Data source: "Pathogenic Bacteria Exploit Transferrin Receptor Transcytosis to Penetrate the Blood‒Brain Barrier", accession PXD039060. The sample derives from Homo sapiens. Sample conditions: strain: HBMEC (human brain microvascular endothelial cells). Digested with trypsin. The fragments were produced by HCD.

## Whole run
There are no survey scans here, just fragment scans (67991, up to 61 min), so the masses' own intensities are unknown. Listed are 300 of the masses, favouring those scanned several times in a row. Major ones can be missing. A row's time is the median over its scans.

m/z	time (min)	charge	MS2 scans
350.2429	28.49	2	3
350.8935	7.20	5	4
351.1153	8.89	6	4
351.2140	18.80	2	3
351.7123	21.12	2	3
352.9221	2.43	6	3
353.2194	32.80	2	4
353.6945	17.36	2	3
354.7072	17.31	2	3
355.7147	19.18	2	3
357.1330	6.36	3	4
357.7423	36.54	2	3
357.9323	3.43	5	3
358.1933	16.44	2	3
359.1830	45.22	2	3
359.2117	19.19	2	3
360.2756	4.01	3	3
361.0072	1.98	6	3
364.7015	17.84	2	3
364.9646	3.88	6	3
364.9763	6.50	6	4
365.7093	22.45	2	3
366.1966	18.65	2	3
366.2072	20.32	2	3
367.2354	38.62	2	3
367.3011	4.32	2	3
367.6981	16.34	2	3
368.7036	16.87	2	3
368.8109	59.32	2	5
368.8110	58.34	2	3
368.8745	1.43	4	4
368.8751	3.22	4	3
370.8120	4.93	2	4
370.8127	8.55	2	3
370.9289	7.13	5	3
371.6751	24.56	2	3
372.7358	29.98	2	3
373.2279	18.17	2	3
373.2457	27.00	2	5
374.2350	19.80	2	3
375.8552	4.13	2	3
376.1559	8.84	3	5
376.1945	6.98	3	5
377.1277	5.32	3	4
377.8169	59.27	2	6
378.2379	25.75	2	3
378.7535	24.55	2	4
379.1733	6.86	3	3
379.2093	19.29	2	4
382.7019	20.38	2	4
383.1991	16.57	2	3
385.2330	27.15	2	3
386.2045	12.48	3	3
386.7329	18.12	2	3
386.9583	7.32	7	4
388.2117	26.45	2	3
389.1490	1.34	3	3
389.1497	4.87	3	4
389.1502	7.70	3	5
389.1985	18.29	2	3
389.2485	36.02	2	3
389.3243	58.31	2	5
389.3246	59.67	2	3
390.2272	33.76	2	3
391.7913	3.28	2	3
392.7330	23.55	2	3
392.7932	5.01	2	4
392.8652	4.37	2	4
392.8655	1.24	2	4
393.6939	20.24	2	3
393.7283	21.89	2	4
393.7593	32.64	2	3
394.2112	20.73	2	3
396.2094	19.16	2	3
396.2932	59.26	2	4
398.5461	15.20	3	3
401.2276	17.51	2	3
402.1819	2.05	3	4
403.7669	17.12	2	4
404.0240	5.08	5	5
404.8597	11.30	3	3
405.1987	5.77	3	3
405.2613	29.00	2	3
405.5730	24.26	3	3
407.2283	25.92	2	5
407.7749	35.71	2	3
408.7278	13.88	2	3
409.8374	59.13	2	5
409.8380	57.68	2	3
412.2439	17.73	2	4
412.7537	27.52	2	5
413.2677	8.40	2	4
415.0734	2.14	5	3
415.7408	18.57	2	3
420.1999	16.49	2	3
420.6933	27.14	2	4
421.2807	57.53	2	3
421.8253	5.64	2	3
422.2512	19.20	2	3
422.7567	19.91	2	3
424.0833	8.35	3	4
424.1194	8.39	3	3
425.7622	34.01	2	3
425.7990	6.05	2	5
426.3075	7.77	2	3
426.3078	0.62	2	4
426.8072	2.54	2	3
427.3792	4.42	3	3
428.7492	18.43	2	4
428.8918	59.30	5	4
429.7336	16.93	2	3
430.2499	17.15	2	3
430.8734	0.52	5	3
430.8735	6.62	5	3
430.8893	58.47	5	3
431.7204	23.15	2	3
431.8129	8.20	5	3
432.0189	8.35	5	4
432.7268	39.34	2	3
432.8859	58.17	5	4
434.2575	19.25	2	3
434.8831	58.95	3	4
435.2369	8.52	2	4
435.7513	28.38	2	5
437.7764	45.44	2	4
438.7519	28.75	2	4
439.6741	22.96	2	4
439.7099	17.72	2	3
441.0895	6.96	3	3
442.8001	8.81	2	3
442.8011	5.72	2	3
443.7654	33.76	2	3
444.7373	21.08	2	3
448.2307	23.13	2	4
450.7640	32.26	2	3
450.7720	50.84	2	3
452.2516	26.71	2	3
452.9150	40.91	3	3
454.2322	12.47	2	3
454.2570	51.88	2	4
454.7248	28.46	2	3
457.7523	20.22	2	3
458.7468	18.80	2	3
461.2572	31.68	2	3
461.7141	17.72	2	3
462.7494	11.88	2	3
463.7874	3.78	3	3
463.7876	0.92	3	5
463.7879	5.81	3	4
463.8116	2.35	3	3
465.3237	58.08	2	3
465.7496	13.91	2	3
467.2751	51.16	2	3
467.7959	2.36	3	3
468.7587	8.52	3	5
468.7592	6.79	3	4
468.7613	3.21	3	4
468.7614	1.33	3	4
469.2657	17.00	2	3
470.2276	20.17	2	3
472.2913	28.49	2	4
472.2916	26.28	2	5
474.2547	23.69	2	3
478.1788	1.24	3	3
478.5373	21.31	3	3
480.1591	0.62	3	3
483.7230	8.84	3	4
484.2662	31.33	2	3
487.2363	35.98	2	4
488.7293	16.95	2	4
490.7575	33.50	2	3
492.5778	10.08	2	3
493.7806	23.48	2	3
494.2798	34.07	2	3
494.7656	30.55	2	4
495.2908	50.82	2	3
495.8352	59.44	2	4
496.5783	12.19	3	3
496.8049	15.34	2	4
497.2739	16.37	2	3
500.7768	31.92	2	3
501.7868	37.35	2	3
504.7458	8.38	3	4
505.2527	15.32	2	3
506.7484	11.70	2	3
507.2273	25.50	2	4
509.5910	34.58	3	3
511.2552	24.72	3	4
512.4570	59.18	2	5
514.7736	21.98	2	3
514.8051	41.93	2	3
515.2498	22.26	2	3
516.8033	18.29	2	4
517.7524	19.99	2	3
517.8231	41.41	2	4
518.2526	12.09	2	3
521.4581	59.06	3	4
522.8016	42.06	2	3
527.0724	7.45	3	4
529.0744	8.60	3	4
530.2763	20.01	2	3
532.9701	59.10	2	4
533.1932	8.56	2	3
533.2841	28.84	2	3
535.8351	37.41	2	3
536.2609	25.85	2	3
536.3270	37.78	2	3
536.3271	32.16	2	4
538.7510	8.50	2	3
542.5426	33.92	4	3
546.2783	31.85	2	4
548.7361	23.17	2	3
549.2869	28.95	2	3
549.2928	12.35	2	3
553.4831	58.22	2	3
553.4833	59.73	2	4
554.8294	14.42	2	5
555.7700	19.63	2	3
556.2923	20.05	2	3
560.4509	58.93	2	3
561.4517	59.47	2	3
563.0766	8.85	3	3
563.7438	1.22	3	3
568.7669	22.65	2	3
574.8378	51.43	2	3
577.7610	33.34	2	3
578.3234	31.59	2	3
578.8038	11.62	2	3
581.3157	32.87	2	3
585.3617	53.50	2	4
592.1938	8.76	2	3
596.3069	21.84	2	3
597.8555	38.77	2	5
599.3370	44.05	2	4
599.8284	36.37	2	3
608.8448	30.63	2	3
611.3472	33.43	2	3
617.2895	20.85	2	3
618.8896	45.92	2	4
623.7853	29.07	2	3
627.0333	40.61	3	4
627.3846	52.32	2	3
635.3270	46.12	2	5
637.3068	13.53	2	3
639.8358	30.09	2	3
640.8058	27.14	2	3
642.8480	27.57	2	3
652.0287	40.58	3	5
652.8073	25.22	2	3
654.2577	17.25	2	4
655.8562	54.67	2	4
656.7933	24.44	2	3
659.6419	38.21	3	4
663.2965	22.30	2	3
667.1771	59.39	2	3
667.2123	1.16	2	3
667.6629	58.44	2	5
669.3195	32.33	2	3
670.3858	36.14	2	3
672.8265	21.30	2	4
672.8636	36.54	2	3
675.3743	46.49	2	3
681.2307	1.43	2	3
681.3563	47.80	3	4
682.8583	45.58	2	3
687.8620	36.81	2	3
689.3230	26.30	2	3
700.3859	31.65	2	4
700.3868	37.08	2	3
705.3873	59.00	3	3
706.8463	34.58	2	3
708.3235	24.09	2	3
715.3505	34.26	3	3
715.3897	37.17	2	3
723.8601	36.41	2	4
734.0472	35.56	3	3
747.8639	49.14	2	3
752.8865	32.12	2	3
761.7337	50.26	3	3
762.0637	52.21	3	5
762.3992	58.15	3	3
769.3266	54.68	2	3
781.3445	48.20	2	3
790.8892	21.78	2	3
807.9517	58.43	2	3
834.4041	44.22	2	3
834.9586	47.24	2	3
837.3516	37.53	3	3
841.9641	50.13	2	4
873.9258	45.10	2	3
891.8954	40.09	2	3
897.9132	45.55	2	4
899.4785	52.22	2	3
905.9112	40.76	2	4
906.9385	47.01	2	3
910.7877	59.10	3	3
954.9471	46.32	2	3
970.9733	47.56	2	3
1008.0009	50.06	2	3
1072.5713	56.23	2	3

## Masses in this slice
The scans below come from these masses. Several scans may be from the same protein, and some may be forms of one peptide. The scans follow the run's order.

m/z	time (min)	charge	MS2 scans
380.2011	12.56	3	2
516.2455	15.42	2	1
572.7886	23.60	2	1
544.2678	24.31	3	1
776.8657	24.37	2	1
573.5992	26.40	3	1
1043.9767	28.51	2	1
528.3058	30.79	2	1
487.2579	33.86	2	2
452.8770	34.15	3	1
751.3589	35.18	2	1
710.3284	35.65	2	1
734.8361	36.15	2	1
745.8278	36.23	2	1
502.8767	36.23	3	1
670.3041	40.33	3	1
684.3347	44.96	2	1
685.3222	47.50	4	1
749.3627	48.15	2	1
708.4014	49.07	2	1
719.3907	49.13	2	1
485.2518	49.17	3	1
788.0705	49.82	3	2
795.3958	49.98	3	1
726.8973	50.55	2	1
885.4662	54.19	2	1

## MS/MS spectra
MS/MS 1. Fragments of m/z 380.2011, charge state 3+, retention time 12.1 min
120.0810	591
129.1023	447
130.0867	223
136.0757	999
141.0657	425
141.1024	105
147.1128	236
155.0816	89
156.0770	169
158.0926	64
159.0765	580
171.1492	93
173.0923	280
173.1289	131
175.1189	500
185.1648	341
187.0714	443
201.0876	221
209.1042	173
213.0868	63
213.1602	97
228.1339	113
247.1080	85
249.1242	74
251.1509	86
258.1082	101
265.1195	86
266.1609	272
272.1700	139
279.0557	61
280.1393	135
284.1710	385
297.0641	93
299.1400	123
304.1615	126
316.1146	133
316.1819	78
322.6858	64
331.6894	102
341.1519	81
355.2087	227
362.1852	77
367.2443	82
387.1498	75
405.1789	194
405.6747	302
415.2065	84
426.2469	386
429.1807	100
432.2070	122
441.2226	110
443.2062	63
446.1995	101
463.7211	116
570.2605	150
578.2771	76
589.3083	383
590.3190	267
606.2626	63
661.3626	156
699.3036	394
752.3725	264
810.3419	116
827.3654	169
Labelled peaks:
y1-NH3	158.0926
y1	175.1189
a2	185.1648
b2	213.1602
y2	304.1615
y5-H2O^2+	341.1519
int. QEE	387.1498
y6-H2O^2+	405.1789
y6-NH3^2+	405.6747
y3	441.2226
y7^2+	463.7211
y4	570.2605
y5	699.3036
y6-NH3	810.3419
y6	827.3654
ID: LVVQEEHER
Posterior probability: 99%
Source protein: Ras GTPase-activating-like protein IQGAP1 (IQGAP1, P46940)

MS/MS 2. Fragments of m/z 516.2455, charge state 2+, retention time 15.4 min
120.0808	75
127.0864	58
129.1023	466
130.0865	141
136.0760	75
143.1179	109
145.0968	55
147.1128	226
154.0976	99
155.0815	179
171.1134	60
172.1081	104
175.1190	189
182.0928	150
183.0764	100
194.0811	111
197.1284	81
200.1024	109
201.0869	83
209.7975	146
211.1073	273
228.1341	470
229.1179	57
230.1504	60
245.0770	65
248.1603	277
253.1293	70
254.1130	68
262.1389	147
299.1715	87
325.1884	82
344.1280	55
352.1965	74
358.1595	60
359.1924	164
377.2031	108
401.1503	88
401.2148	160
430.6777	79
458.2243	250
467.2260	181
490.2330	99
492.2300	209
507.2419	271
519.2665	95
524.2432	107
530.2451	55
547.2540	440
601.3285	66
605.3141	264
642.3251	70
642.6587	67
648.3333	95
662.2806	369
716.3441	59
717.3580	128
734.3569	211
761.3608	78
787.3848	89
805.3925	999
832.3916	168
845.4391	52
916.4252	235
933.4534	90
Labelled peaks:
y1-H2O	129.1023
y1-NH3	130.0865
y1	147.1128
a2	172.1081
b2-H2O	182.0928
b2-NH3	183.0764
b2	200.1024
b3-H2O	253.1293
b3-NH3	254.1130
y2	262.1389
int. PMD	344.1280
b4-H2O	352.1965
int. DGPM	401.1503
b5-H2O	467.2260
y4	490.2330
prec-H2O^2+	507.2419
b6-H2O	524.2432
y5	547.2540
y6	662.2806
y8	832.3916
ID: QAAVDGPMDK
Posterior probability: 99%
Source protein: B-cell receptor-associated protein 31 (BCAP31, P51572)

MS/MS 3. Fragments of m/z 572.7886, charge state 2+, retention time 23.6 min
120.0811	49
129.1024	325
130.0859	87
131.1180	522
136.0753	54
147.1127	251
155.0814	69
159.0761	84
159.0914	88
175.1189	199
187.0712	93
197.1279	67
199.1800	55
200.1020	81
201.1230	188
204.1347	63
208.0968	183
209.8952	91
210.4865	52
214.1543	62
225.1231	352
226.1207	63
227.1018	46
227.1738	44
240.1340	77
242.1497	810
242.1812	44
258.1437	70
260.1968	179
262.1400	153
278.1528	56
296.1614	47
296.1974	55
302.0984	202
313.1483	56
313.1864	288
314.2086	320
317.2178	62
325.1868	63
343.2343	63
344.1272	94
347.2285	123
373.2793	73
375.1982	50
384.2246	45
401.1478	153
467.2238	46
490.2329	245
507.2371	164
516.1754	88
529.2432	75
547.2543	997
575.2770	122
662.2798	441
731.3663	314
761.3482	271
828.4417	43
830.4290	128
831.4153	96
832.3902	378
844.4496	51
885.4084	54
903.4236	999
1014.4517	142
Compared with scan 2, the neutral mass is about 113.09 Da heavier. Recurring here: scan 2's y1, y2, y4, y5, y6 and y8. Moved by the same mass: that scan's b2 to 313.1864 (b3 here).
Labelled peaks:
y1-H2O	129.1024
y1-NH3	130.0859
y1	147.1127
int. GP	155.0814
int. QA	200.1020
a2	214.1543
b2-NH3	225.1231
b2	242.1497
y2	262.1400
b3-NH3	296.1614
b3	313.1864
int. PMD	344.1272
b4	384.2246
int. DGPM	401.1478
y4	490.2329
y10-H2O^2+	507.2371
y5-H2O	529.2432
y5	547.2543
y6	662.2798
y7	761.3482
y8	832.3902
y9-H2O	885.4084
y9	903.4236
y10-NH3	1014.4517
ID: LQAAVDGPMDK
Posterior probability: 99%
Source protein: B-cell receptor-associated protein 31 (BCAP31, P51572)
Further peaks fit a co-eluting peptide: DADIGVAEAER (2+, m/z 573.28): y1 175.1189, b2 187.0712, b3 302.0984, y3 375.1982, y5 575.2770, y7 731.3663, y8 844.4496

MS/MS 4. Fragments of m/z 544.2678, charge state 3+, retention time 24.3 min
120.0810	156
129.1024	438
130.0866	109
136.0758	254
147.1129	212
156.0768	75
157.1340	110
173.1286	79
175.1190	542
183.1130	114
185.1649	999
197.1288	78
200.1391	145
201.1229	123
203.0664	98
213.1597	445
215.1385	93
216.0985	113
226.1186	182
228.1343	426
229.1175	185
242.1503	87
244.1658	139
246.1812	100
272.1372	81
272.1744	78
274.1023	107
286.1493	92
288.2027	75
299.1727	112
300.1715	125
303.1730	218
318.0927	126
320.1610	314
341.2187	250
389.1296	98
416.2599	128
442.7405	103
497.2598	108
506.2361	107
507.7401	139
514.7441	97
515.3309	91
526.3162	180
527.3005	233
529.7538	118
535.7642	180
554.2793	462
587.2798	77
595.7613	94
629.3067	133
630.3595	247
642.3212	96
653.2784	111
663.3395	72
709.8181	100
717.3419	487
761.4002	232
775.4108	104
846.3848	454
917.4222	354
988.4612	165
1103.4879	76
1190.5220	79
Labelled peaks:
imm(Y)	136.0758
y1	175.1190
a2	185.1649
int. LD-CO	201.1229
int. DS	203.0664
b2	213.1597
int. LD	229.1175
int. SDA	274.1023
y2-NH3	286.1493
int. DSD	318.0927
int. DSDA	389.1296
y4	497.2598
y5	554.2793
y11^2+	595.7613
y12^2+	653.2784
y13^2+	709.8181
y6	717.3419
y7	846.3848
y8	917.4222
y9	988.4612
y10	1103.4879
y11	1190.5220
ID: IVLDSDAAEYGGHQR
Posterior probability: 99%
Source protein: 1,4-alpha-glucan-branching enzyme (GBE1, Q04446)

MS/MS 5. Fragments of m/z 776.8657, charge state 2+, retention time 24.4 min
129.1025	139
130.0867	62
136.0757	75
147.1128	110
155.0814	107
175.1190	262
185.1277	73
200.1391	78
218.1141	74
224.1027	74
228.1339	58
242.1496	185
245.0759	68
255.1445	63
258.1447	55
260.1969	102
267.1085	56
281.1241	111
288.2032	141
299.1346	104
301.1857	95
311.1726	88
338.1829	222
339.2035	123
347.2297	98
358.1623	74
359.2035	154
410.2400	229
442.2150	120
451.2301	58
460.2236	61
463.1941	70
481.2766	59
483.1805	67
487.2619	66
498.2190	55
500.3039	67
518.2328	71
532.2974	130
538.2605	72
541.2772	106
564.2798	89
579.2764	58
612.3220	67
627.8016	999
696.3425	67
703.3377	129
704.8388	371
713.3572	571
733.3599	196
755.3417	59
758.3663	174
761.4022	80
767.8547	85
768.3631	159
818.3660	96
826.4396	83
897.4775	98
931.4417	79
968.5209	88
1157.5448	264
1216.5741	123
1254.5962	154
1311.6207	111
Labelled peaks:
int. GP	155.0814
y1	175.1190
b3-H2O	224.1027
b4-H2O	281.1241
b4	299.1346
int. ELD	358.1623
y3	359.2035
y4	487.2619
y10^2+	579.2764
y11^2+	627.8016
y6	703.3377
y13^2+	704.8388
prec-H2O^2+	767.8547
y7	818.3660
y8	931.4417
y10	1157.5448
y11	1254.5962
y12	1311.6207
ID: SGPGPPELDSEQPSR
Posterior probability: 99%
Source protein: Centrosomal protein of 170 kDa protein B (CEP170B, Q9Y4F5)

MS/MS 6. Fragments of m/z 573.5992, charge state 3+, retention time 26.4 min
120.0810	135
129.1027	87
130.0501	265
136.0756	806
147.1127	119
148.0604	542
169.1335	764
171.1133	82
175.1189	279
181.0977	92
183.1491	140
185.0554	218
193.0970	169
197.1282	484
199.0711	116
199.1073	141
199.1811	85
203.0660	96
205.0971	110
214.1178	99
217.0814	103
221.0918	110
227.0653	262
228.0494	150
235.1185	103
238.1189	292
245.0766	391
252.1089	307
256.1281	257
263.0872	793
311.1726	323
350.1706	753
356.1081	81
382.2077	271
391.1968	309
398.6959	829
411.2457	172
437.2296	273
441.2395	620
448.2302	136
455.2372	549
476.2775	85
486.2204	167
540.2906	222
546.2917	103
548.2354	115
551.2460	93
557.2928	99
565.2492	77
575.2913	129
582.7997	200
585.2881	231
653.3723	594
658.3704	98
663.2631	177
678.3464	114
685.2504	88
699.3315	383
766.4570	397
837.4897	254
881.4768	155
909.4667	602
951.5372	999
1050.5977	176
Labelled peaks:
y1-H2O	130.0501
imm(Y)	136.0756
y1	148.0604
int. PTG-H2O	238.1189
y2-H2O	245.0766
b2	252.1089
int. PTG	256.1281
y2	263.0872
int. VNP	311.1726
b6^2+	350.1706
b7^2+	398.6959
int. NPHV	448.2302
b8^2+	455.2372
b4	486.2204
int. PTGYE	548.2354
a5	557.2928
b11^2+	582.7997
b5	585.2881
int. PHVNPL	658.3704
int. PTGYED	663.2631
b6	699.3315
a8	881.4768
b8	909.4667
ID: HNPHVNPLPTGYEDE
Posterior probability: 99%
Source protein: Cytochrome c oxidase subunit 6A1, mitochondrial (COX6A1, P12074)

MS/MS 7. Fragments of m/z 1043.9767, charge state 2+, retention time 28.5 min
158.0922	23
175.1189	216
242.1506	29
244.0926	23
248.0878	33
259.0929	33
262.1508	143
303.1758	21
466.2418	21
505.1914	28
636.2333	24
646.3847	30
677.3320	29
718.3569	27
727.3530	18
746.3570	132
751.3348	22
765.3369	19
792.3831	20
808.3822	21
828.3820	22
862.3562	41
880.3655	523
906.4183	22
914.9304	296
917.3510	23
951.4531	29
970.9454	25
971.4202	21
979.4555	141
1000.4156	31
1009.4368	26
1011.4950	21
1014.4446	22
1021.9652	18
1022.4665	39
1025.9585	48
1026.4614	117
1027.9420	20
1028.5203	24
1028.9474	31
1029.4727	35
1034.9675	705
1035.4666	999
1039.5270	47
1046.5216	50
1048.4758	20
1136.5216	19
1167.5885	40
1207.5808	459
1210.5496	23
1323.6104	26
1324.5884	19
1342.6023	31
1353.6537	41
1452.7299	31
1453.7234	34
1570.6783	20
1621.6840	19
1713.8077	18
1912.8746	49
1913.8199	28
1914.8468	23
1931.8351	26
Labelled peaks: none made
ID: unidentified

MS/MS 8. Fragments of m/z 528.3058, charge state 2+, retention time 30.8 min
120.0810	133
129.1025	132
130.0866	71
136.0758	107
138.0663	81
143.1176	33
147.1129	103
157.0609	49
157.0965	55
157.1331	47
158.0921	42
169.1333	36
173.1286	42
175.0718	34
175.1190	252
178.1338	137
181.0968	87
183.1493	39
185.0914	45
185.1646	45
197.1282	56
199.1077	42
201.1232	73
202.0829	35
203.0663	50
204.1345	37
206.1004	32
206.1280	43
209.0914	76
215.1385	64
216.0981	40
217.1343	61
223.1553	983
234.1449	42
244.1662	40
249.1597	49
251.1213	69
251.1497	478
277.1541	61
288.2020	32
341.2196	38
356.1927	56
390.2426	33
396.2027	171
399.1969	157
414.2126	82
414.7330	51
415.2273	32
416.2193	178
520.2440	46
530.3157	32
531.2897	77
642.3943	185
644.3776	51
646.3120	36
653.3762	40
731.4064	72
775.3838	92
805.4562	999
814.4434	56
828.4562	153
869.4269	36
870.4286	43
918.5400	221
Labelled peaks:
imm(Y)	136.0758
int. PS-CO	157.0965
y1-NH3	158.0921
y1	175.1190
int. PS	185.0914
a2	223.1553
int. IY-CO	249.1597
b2	251.1497
int. IY	277.1541
b3-H2O	396.2027
y4-NH3	399.1969
b3	414.2126
y6	642.3943
y7	805.4562
y8	918.5400
ID: HIYLLPSGR
Posterior probability: 99%
Source protein: Aspartate aminotransferase, cytoplasmic (GOT1, P17174)

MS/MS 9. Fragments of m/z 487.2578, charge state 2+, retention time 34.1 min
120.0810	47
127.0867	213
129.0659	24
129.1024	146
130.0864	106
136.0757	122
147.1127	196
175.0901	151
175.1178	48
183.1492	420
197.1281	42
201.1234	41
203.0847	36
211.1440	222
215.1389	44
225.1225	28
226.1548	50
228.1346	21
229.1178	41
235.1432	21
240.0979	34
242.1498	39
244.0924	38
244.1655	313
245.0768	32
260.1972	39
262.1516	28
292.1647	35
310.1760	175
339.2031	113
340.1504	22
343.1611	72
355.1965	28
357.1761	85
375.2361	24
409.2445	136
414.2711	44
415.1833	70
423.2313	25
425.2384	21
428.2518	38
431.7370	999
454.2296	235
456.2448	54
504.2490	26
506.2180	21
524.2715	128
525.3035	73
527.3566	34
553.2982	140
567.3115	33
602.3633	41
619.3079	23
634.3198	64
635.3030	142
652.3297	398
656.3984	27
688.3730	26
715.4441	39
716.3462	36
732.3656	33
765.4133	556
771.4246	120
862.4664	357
Labelled peaks:
y1-H2O	129.1024
y1-NH3	130.0864
y1	147.1127
a2	175.0901
b2	203.0847
y2-H2O	226.1548
y2	244.1655
y4	414.2711
y5	527.3566
y6	656.3984
y7	771.4246
ID: AMDEIGLPK
Posterior probability: 90%
Source protein: Ras GTPase-activating-like protein IQGAP1 (IQGAP1, P46940)

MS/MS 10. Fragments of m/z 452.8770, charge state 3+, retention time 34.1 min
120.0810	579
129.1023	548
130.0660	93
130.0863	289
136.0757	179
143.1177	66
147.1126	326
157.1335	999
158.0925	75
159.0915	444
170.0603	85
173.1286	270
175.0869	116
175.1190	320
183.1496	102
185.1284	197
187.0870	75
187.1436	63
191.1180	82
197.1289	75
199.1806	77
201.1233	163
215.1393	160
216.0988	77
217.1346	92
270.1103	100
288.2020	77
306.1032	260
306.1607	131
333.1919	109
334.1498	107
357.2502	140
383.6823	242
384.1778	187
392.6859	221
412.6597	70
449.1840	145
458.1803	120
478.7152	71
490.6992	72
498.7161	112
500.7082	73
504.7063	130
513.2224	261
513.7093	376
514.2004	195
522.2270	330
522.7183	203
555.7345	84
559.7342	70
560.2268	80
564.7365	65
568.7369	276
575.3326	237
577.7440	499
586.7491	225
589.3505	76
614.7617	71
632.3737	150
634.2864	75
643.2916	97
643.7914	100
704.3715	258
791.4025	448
Labelled peaks:
y1-H2O	129.1023
y1-NH3	130.0863
y1	147.1126
a2	157.1335
imm(W)	159.0915
b2	185.1284
y2	333.1919
y8^2+	478.7152
y9-H2O^2+	513.2224
y9-NH3^2+	513.7093
y9^2+	522.2270
y10-H2O^2+	577.7440
y10^2+	586.7491
y11-H2O^2+	634.2864
y11^2+	643.2916
y11^2+ isotope	643.7914
ID: ALESGDVNTVWK plus a calcium ion in place of two protons (+37.947 Da), site not determined
Posterior probability: 90%
Source protein: Ras GTPase-activating-like protein IQGAP1 (IQGAP1, P46940)

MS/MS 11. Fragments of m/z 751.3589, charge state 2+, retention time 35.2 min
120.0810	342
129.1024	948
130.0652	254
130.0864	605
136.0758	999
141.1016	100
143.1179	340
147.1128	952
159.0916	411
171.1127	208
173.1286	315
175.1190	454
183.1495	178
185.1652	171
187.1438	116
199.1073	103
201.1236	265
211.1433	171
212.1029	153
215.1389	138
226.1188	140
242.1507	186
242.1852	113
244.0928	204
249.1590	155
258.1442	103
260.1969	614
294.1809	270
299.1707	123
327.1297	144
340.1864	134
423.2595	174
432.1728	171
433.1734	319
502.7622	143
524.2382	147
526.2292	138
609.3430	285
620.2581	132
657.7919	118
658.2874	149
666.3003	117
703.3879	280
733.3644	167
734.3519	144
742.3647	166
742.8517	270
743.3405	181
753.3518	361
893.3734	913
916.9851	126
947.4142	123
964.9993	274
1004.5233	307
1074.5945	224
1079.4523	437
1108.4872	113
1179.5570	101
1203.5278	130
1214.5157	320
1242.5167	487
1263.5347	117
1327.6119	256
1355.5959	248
Labelled peaks:
y1-H2O	129.1024
y1-NH3	130.0864
imm(Y)	136.0758
a2	143.1179
y1	147.1128
imm(W)	159.0916
b2	171.1127
int. LQ	242.1507
y2-H2O	242.1852
y2	260.1969
b3	299.1707
y3	423.2595
y4	609.3430
y10-NH3^2+	657.7919
y10-NH3^2+ isotope	658.2874
y10^2+	666.3003
b8	893.3734
y7	947.4142
b9	1079.4523
y9	1203.5278
a10	1214.5157
b10	1242.5167
a11	1327.6119
b11	1355.5959
ID: GLQQQNSDWYLK plus a sodium ion in place of a proton (+21.982 Da), site not determined
Posterior probability: 90%
Source protein: Ras GTPase-activating-like protein IQGAP1 (IQGAP1, P46940)

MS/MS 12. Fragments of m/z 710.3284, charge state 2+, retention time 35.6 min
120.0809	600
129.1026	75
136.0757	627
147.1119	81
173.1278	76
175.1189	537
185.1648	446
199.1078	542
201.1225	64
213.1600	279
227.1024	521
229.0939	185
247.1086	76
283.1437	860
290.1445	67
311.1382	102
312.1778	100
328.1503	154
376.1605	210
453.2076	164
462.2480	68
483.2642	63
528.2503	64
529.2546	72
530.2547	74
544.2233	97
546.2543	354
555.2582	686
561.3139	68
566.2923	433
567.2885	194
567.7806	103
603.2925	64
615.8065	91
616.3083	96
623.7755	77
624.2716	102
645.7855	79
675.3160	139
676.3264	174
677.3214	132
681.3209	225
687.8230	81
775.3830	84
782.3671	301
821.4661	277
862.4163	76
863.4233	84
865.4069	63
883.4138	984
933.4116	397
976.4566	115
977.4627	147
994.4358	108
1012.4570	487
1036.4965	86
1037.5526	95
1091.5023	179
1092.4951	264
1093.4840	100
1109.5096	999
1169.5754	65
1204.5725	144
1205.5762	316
Labelled peaks:
imm(F)	120.0809
imm(Y)	136.0757
y1	175.1189
int. PE-CO	199.1078
int. PE	227.1024
a2	283.1437
y2	290.1445
b2	311.1382
int. PET	328.1503
y3	453.2076
int. PETTD	544.2233
y9-H2O^2+	546.2543
y9^2+	555.2582
y4	566.2923
y5	681.3209
y6	782.3671
y7-H2O	865.4069
y7	883.4138
y8	1012.4570
y9-H2O	1091.5023
y9	1109.5096
ID: FYPETTDIYDR
Posterior probability: 99%
Source protein: Ras GTPase-activating-like protein IQGAP1 (IQGAP1, P46940)

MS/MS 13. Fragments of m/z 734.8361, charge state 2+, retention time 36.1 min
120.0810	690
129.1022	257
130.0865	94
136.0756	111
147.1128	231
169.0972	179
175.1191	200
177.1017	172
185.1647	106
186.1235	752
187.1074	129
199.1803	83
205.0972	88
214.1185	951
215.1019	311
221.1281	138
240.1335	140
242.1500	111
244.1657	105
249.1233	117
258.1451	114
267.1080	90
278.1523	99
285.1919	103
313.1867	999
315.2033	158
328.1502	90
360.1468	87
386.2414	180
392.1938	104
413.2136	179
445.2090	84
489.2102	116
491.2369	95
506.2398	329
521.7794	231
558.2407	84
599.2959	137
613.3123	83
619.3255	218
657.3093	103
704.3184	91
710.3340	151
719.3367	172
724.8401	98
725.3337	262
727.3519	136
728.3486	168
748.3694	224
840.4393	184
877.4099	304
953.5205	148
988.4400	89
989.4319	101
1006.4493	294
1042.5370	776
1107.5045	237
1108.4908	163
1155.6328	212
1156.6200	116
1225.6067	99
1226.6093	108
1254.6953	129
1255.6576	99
Labelled peaks:
imm(F)	120.0810
y1-H2O	129.1022
y1-NH3	130.0865
y1	147.1128
a2	187.1074
b2	215.1019
y2	278.1523
y3	392.1938
b4-H2O	445.2090
y4-NH3	489.2102
y4	506.2398
y5	619.3255
y6	748.3694
y7	877.4099
y8-H2O	988.4400
y8-NH3	989.4319
y8	1006.4493
y9	1107.5045
ID: VDFTEEEINNMK
Posterior probability: 99%
Source protein: Ras GTPase-activating-like protein IQGAP1 (IQGAP1, P46940)
Further peaks fit a co-eluting peptide: NVVLPTETEVAPAK (2+, m/z 734.41): b2 214.1185, b3 313.1867, y3 315.2033, y4 386.2414, y10 1042.5370, y11 1155.6328, y12 1254.6953

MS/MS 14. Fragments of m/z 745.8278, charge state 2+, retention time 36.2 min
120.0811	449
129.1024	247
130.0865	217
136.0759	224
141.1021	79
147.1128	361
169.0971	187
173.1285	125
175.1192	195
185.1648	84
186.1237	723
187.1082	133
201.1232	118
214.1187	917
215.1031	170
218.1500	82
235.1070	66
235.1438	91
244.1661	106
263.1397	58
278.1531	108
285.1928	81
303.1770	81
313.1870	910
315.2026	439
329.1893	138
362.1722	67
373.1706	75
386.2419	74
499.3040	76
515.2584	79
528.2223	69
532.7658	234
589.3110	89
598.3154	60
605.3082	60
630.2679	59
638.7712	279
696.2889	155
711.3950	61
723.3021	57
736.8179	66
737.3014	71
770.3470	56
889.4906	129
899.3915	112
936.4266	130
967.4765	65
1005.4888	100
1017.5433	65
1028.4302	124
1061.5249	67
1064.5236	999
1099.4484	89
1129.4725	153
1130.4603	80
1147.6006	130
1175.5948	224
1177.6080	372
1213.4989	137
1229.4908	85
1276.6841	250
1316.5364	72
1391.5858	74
Relative to scan 13, this peptide measures about 21.98 Da heavier. Shared peaks include that scan's b2, y1 and y2. Moved by the same mass: scan 13's y6 to 770.3470, y7 to 899.3915, y8 to 1028.4302, y9 to 1129.4725.
Labelled peaks:
imm(F)	120.0811
y1-H2O	129.1024
y1-NH3	130.0865
y1	147.1128
a2	187.1082
b2	215.1031
y2	278.1531
b3	362.1722
y10-NH3^2+	630.2679
y10^2+	638.7712
y11^2+	696.2889
prec-H2O^2+	736.8179
prec-NH3^2+	737.3014
y6	770.3470
y7	899.3915
y8	1028.4302
b9	1099.4484
y9	1129.4725
b10	1213.4989
y11	1391.5858
ID: VDFTEEEINNMK + a sodium ion in place of a proton (+21.982 Da) (site open)
Posterior probability: 90%
Source protein: Ras GTPase-activating-like protein IQGAP1 (IQGAP1, P46940)

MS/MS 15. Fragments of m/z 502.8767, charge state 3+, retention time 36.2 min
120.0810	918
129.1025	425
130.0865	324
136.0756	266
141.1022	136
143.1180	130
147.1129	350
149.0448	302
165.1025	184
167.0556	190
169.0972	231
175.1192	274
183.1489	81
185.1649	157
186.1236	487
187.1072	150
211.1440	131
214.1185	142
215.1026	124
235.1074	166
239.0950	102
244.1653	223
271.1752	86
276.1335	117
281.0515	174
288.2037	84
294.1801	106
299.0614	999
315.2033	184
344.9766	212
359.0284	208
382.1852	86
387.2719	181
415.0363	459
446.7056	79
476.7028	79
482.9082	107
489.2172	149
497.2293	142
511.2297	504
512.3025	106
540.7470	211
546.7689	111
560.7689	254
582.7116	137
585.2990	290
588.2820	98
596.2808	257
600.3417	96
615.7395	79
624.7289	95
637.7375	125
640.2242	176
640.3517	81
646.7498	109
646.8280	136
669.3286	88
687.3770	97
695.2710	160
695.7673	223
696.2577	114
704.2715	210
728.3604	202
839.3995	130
Labelled peaks:
imm(F)	120.0810
y1-H2O	129.1025
y1-NH3	130.0865
y1	147.1129
a2	187.1072
b2	215.1026
y4-NH3	489.2172
y10^2+	646.7498
y11-H2O^2+	695.2710
y11-NH3^2+	695.7673
y11^2+	704.2715
ID: VDFTEEEINNMK plus a calcium ion in place of two protons (+37.947 Da), site not determined
Posterior probability: 30%
Next best: other 70%
Source protein: Ras GTPase-activating-like protein IQGAP1 (IQGAP1, P46940), if the peptide is right

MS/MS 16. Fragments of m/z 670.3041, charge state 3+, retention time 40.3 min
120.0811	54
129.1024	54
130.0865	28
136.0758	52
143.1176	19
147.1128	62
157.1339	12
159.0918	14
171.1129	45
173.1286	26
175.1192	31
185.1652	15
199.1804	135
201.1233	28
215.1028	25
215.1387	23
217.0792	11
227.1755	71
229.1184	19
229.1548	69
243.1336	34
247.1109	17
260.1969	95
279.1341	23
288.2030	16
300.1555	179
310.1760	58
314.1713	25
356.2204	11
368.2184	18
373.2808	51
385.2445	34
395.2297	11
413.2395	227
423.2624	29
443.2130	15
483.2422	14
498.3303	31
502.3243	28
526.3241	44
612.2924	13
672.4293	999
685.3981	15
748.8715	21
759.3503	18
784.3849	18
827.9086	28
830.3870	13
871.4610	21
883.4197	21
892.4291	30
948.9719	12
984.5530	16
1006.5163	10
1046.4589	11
Labelled peaks:
imm(F)	120.0811
y1	175.1192
a2	201.1233
b2	229.1184
y4	483.2422
y5	612.2924
y6	759.3503
y7	830.3870
y9	1046.4589
ID: LDHSTDFFSEAFEHNGR
Posterior probability: 80%
Next best: other 20%
Source protein: 1,4-alpha-glucan-branching enzyme (GBE1, Q04446), if the peptide is right

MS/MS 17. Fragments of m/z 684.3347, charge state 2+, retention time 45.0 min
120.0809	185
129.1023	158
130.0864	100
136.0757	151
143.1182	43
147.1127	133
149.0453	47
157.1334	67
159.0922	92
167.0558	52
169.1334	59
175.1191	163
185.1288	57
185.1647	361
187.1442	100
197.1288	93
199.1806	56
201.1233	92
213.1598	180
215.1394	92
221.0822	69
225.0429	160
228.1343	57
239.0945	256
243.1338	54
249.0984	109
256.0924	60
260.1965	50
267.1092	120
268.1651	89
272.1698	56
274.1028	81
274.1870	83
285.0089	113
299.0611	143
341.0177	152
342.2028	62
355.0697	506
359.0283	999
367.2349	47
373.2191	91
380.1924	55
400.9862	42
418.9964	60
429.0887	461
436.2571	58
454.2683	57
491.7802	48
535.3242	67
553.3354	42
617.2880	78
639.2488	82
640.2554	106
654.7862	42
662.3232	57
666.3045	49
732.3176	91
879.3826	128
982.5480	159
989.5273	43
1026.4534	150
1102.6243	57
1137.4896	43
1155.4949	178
Labelled peaks:
imm(F)	120.0809
y1	175.1191
a2	185.1647
b2	213.1598
y2	272.1698
b3	342.2028
y3	373.2191
y5	617.2880
y6	732.3176
y7	879.3826
y8	1026.4534
y9-H2O	1137.4896
y9	1155.4949
ID: VIEFFDEDTPR
Posterior probability: 90%
Source protein: Centrosomal protein of 170 kDa protein B (CEP170B, Q9Y4F5)

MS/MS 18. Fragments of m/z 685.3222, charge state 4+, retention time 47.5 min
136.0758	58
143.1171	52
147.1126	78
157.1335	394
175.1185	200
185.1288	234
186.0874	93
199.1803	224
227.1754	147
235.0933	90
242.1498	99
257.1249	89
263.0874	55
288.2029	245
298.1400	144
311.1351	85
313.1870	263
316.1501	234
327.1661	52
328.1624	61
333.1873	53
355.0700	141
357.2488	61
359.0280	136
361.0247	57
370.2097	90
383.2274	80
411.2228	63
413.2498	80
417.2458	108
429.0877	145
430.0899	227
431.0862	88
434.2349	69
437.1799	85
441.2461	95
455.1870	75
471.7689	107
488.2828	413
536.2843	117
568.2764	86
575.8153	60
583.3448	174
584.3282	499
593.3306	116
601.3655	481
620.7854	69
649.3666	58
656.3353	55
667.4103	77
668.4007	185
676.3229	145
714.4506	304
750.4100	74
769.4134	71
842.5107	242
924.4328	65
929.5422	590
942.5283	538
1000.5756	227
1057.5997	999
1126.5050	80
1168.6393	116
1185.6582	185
Labelled peaks: none made
ID: unknown
Some peaks fit a peptide that may have been co-isolated: ALQGASQIIAEIR (2+, m/z 685.40): y1 175.1185, b2 185.1288, y2 288.2029, b3 313.1870, b4 370.2097, y3 417.2458, b5 441.2461, y4 488.2828, y5 601.3655, b7 656.3353, y6 714.4506, y7 842.5107, y8 929.5422, y9 1000.5756, y10 1057.5997, y11 1185.6582

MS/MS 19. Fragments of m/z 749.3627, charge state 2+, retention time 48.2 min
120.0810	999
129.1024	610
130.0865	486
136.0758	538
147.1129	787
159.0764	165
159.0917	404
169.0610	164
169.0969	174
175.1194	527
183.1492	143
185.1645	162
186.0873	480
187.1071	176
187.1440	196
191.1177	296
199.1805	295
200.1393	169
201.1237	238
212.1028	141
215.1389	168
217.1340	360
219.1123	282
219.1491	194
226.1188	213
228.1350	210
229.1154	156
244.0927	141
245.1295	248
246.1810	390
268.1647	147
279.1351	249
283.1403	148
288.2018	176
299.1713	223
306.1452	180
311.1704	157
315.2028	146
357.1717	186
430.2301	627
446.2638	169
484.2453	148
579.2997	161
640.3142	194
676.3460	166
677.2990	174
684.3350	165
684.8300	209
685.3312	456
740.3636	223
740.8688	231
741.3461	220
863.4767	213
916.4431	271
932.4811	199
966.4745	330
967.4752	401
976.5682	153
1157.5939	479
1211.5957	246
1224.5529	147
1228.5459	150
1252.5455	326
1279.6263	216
Labelled peaks:
imm(F)	120.0810
y1-H2O	129.1024
y1-NH3	130.0865
imm(Y)	136.0758
y1	147.1129
a2	191.1177
b2	219.1123
y2	246.1810
b3	306.1452
y4	484.2453
y11^2+	640.3142
prec-H2O^2+	740.3636
prec-H2O^2+ isotope	740.8688
y8	916.4431
a11	1224.5529
b11	1252.5455
y11	1279.6263
ID: FASYLTFSPSEVK and a sodium ion in place of a proton (+21.982 Da), position not fixed by the fragments
Posterior probability: 90%
Source protein: Delta-1-pyrroline-5-carboxylate synthase (ALDH18A1, P54886)

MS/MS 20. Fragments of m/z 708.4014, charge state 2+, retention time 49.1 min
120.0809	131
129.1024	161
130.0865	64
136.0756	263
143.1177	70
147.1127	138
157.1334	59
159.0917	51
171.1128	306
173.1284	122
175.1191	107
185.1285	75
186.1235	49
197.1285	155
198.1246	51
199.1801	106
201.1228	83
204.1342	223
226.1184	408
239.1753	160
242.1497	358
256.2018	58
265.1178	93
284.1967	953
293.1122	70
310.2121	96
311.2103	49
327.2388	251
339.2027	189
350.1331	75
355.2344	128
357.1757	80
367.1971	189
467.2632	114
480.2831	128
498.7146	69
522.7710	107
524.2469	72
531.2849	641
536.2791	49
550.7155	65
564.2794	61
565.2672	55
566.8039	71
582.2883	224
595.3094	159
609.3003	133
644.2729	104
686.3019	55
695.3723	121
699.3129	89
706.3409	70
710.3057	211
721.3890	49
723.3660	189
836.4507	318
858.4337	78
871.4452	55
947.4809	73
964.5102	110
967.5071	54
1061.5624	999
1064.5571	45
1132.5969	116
Labelled peaks:
y1-H2O	129.1024
y1-NH3	130.0865
imm(Y)	136.0756
a2	143.1177
y1	147.1127
int. LA-CO	157.1334
b2	171.1128
int. LA	185.1285
y2-H2O	186.1235
int. PQ-CO	198.1246
y2	204.1342
int. PQ	226.1184
int. QI	242.1497
a3	256.2018
b3	284.1967
a4	327.2388
int. PQI	339.2027
b4	355.2344
int. IQD	357.1757
y3	367.1971
int. PQIQ	467.2632
y4	480.2831
y9-NH3^2+	522.7710
y9^2+	531.2849
y10^2+	566.8039
int. PQIQD	582.2883
y5	595.3094
int. PQIQDL	695.3723
y6-NH3	706.3409
y6	723.3660
y7	836.4507
y8-NH3	947.4809
y8	964.5102
y9	1061.5624
y10	1132.5969
ID: LGLAPQIQDLYGK
Posterior probability: 99%
Source protein: Ras GTPase-activating-like protein IQGAP1 (IQGAP1, P46940)

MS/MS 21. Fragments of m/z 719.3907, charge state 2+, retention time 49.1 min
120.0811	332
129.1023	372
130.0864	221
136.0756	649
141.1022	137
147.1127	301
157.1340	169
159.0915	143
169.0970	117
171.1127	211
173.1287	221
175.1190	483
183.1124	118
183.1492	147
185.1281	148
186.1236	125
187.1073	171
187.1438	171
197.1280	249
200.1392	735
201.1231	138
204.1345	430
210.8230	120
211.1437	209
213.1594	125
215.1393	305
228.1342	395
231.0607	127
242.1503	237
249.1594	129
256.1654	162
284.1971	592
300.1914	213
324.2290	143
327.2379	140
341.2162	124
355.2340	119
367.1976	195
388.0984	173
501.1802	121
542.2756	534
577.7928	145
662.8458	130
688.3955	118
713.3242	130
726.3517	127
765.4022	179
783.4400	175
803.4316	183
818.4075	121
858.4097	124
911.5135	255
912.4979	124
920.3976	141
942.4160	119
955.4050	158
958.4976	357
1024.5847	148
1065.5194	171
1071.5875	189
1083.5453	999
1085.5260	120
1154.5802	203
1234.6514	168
Compared with scan 20, this peptide measures about 21.98 Da heavier. Shared peaks include scan 20's b2, b3, b4, y1, y2 and y3. Shifted by that mass, divided by the ion's charge: that scan's y9 to 1083.5453, y9^2+ to 542.2756, y10 to 1154.5802, y10^2+ to 577.7928.
Labelled peaks:
y1-H2O	129.1023
y1-NH3	130.0864
imm(Y)	136.0756
y1	147.1127
b2	171.1127
y2-H2O	186.1236
y2-NH3	187.1073
y2	204.1345
int. GLA	242.1503
b3	284.1971
a4	327.2379
b4	355.2340
y3	367.1976
y9^2+	542.2756
y10^2+	577.7928
y12^2+	662.8458
b9	958.4976
b10	1071.5875
y9	1083.5453
y10	1154.5802
b11	1234.6514
ID: LGLAPQIQDLYGK plus a sodium ion in place of a proton (+21.982 Da), site not determined
Posterior probability: 90%
Source protein: Ras GTPase-activating-like protein IQGAP1 (IQGAP1, P46940)

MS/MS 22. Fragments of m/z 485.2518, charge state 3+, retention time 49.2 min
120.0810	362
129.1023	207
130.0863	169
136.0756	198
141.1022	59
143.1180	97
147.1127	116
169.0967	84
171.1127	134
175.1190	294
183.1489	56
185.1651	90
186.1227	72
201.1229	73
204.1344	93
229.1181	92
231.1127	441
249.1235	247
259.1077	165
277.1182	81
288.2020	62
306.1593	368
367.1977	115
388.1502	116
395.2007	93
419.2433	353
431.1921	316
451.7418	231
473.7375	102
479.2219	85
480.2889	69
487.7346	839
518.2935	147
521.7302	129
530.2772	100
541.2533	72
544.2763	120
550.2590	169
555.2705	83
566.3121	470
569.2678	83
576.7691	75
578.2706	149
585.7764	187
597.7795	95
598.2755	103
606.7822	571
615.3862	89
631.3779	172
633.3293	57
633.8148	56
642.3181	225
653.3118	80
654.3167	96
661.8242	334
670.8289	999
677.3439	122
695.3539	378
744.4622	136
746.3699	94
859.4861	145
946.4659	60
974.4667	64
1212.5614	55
Compared with scan 20, the neutral mass is about 37.95 Da heavier. Shared peaks include that scan's b2, y1, y2 and y3. Moved by the same mass, divided by the ion's charge: that scan's y9^2+ to 550.2590, y10^2+ to 585.7764.
Labelled peaks:
y1-H2O	129.1023
y1-NH3	130.0863
imm(Y)	136.0756
a2	143.1180
y1	147.1127
b2	171.1127
y2-H2O	186.1227
y2	204.1344
y3	367.1977
y9-H2O^2+	541.2533
y9^2+	550.2590
y10-H2O^2+	576.7691
y10^2+	585.7764
y11^2+	642.3181
y12-H2O^2+	661.8242
y12^2+	670.8289
a9	946.4659
b9	974.4667
ID: LGLAPQIQDLYGK + a calcium ion in place of two protons (+37.947 Da) (site open)
Posterior probability: 90%
Source protein: Ras GTPase-activating-like protein IQGAP1 (IQGAP1, P46940)

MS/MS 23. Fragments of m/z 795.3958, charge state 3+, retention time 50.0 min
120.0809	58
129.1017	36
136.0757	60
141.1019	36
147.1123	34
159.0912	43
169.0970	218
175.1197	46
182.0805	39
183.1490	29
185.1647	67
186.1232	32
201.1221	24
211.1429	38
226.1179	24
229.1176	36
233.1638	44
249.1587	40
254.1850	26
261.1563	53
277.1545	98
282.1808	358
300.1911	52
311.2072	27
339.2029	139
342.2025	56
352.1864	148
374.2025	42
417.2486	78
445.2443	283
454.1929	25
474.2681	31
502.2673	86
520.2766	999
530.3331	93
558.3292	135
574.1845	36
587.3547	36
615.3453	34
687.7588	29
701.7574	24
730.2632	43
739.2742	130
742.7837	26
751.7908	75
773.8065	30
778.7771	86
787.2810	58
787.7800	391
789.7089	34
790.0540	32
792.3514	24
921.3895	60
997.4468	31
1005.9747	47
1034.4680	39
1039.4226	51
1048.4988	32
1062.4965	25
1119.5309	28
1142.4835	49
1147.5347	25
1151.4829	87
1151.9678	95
Labelled peaks: none made
ID: not identified

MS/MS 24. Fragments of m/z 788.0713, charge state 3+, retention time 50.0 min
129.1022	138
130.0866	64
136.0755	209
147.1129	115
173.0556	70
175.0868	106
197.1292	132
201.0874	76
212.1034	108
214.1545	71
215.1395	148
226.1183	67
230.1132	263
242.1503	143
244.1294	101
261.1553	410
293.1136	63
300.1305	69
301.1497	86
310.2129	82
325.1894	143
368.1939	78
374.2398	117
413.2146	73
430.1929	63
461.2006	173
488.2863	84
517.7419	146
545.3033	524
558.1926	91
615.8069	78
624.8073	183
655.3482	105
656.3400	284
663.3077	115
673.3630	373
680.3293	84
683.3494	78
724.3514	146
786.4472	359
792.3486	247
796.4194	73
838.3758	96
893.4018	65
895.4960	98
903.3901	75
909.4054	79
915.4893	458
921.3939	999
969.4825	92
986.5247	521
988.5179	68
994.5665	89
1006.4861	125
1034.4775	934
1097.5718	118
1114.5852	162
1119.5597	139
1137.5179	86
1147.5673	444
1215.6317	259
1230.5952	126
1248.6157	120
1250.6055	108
Labelled peaks:
y1-H2O	129.1022
y1-NH3	130.0866
imm(Y)	136.0755
y1	147.1129
int. LT-H2O	197.1292
int. AE	201.0874
int. TQ-H2O	212.1034
int. IQ-CO	214.1545
int. LT	215.1395
int. TQ	230.1132
int. IQ	242.1503
y2-NH3	244.1294
y2	261.1553
int. YE	293.1136
int. QGN	300.1305
int. TQA	301.1497
y3	374.2398
int. IQGN	413.2146
int. TQAE	430.1929
b7^2+	461.2006
y4	488.2863
b8^2+	517.7419
y5	545.3033
b10-H2O^2+	615.8069
b10^2+	624.8073
y6-NH3	656.3400
b5	663.3077
y6	673.3630
b11-NH3^2+	680.3293
b12^2+	724.3514
y7	786.4472
b6	792.3486
a7	893.4018
b7-H2O	903.3901
y8	915.4893
b7	921.3939
y9	986.5247
a8	1006.4861
b8	1034.4775
y10	1114.5852
a9	1119.5597
b9	1147.5673
y11	1215.6317
b10-H2O	1230.5952
b10	1248.6157
ID: ERDVYEELLTQAEIQGNINK
Posterior probability: 99%
Source protein: Ras GTPase-activating-like protein IQGAP1 (IQGAP1, P46940)

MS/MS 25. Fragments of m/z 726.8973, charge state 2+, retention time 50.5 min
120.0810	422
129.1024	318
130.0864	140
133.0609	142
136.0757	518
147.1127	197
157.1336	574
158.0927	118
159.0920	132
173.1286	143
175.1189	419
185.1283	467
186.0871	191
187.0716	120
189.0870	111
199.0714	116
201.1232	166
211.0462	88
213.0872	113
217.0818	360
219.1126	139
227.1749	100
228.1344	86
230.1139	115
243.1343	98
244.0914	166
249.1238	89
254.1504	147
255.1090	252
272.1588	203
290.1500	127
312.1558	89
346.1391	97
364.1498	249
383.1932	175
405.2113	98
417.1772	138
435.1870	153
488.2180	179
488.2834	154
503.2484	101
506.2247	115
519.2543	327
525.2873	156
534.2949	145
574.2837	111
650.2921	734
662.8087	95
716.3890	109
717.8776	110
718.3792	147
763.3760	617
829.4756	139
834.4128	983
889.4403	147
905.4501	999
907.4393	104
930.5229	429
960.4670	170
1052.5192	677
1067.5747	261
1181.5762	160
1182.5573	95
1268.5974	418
Labelled peaks:
a2	158.0927
y1	175.1189
b2	186.0871
b3-H2O	255.1090
y4	488.2834
y9-H2O^2+	525.2873
y9^2+	534.2949
y6	716.3890
prec-NH3^2+	718.3792
y7	829.4756
y8	930.5229
y9	1067.5747
ID: NASIHTLLDALER
Posterior probability: 99%
Source protein: Tumor necrosis factor receptor superfamily member 10A (TNFRSF10A, O00220)

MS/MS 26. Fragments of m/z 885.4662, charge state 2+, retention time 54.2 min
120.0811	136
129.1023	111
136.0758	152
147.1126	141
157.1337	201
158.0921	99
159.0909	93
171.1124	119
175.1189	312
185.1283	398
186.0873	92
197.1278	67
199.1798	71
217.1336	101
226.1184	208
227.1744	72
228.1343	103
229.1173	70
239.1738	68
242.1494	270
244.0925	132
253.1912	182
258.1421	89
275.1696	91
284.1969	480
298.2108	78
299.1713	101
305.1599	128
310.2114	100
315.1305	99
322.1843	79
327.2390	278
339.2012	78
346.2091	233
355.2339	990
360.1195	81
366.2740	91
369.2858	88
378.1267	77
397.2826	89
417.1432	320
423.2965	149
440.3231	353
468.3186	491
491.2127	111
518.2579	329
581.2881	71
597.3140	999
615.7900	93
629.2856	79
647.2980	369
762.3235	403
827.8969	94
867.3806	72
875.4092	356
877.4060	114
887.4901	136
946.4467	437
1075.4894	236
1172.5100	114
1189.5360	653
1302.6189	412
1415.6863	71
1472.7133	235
Labelled peaks:
y1-H2O	129.1023
y1	147.1126
a2	157.1337
int. IG	171.1124
b2	185.1283
int. LI-CO	199.1798
int. LI	227.1744
int. IN	228.1343
int. LD	229.1173
int. AIG	242.1494
int. NE	244.0925
y2-NH3	258.1421
y2	275.1696
int. IGL	284.1969
b3	298.2108
int. NEA	315.1305
a4	327.2390
y3	346.2091
b4	355.2339
int. IGLI	397.2826
a5	440.3231
b5	468.3186
y5	518.2579
y6-H2O	629.2856
y6	647.2980
y7	762.3235
y8	875.4092
y9	946.4467
y10	1075.4894
y11-NH3	1172.5100
y11	1189.5360
y12	1302.6189
y13	1415.6863
y14	1472.7133
ID: LAIGLINEALDEGDAQK
Posterior probability: 99%
Source protein: Ras GTPase-activating-like protein IQGAP1 (IQGAP1, P46940)

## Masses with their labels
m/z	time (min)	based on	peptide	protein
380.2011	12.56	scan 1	LVVQEEHER	IQGAP1
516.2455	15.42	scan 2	QAAVDGPMDK	BCAP31
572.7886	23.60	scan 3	LQAAVDGPMDK	BCAP31
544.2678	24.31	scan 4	IVLDSDAAEYGGHQR	GBE1
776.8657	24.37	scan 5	SGPGPPELDSEQPSR	CEP170B
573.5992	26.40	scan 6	HNPHVNPLPTGYEDE	COX6A1
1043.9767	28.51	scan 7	unknown	-
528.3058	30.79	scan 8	HIYLLPSGR	GOT1
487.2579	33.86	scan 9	AMDEIGLPK	IQGAP1
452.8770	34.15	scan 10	ALESGDVNTVWK with a calcium ion in place of two protons (+37.947 Da) (unlocalised)	IQGAP1
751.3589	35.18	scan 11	GLQQQNSDWYLK with a sodium ion in place of a proton (+21.982 Da) (unlocalised)	IQGAP1
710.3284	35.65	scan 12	FYPETTDIYDR	IQGAP1
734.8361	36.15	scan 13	VDFTEEEINNMK	IQGAP1
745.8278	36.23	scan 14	VDFTEEEINNMK + a sodium ion in place of a proton (+21.982 Da) (site open)	IQGAP1
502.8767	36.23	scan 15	VDFTEEEINNMK and a calcium ion in place of two protons (+37.947 Da), position not fixed by the fragments (only a guess)	IQGAP1, if the peptide is right
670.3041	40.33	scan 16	LDHSTDFFSEAFEHNGR (uncertain)	GBE1, if the peptide is right
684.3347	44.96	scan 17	VIEFFDEDTPR	CEP170B
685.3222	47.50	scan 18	unknown	-
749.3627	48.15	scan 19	FASYLTFSPSEVK and a sodium ion in place of a proton (+21.982 Da), position not fixed by the fragments	ALDH18A1
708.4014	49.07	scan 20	LGLAPQIQDLYGK	IQGAP1
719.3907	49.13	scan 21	LGLAPQIQDLYGK and a sodium ion in place of a proton (+21.982 Da), position not fixed by the fragments	IQGAP1
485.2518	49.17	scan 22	LGLAPQIQDLYGK and a calcium ion in place of two protons (+37.947 Da), position not fixed by the fragments	IQGAP1
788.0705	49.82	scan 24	ERDVYEELLTQAEIQGNINK	IQGAP1
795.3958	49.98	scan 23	unknown	-
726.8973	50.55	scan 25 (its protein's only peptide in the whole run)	NASIHTLLDALER	TNFRSF10A (rests on one peptide)
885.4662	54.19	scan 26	LAIGLINEALDEGDAQK	IQGAP1

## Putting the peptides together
- Scans 1, 9, 10, 11, 12, 13, 14, 20, 21, 22, 24 and 26: 9 peptides of Ras GTPase-activating-like protein IQGAP1 (IQGAP1, P46940). These scans cover residues 122-130, 132-142, 162-186, 283-302, 337-348, 466-477, 530-538 and 540-556 of its 1657 residues. Scan 15 may belong here too.
- Scans 2 and 3: 2 peptides of B-cell receptor-associated protein 31 (BCAP31, P51572). These scans cover residues 233-243 of its 246 residues.
- Scans 5 and 17: 2 peptides of Centrosomal protein of 170 kDa protein B (CEP170B, Q9Y4F5). These scans cover residues 405-415 and 721-735 of its 1589 residues.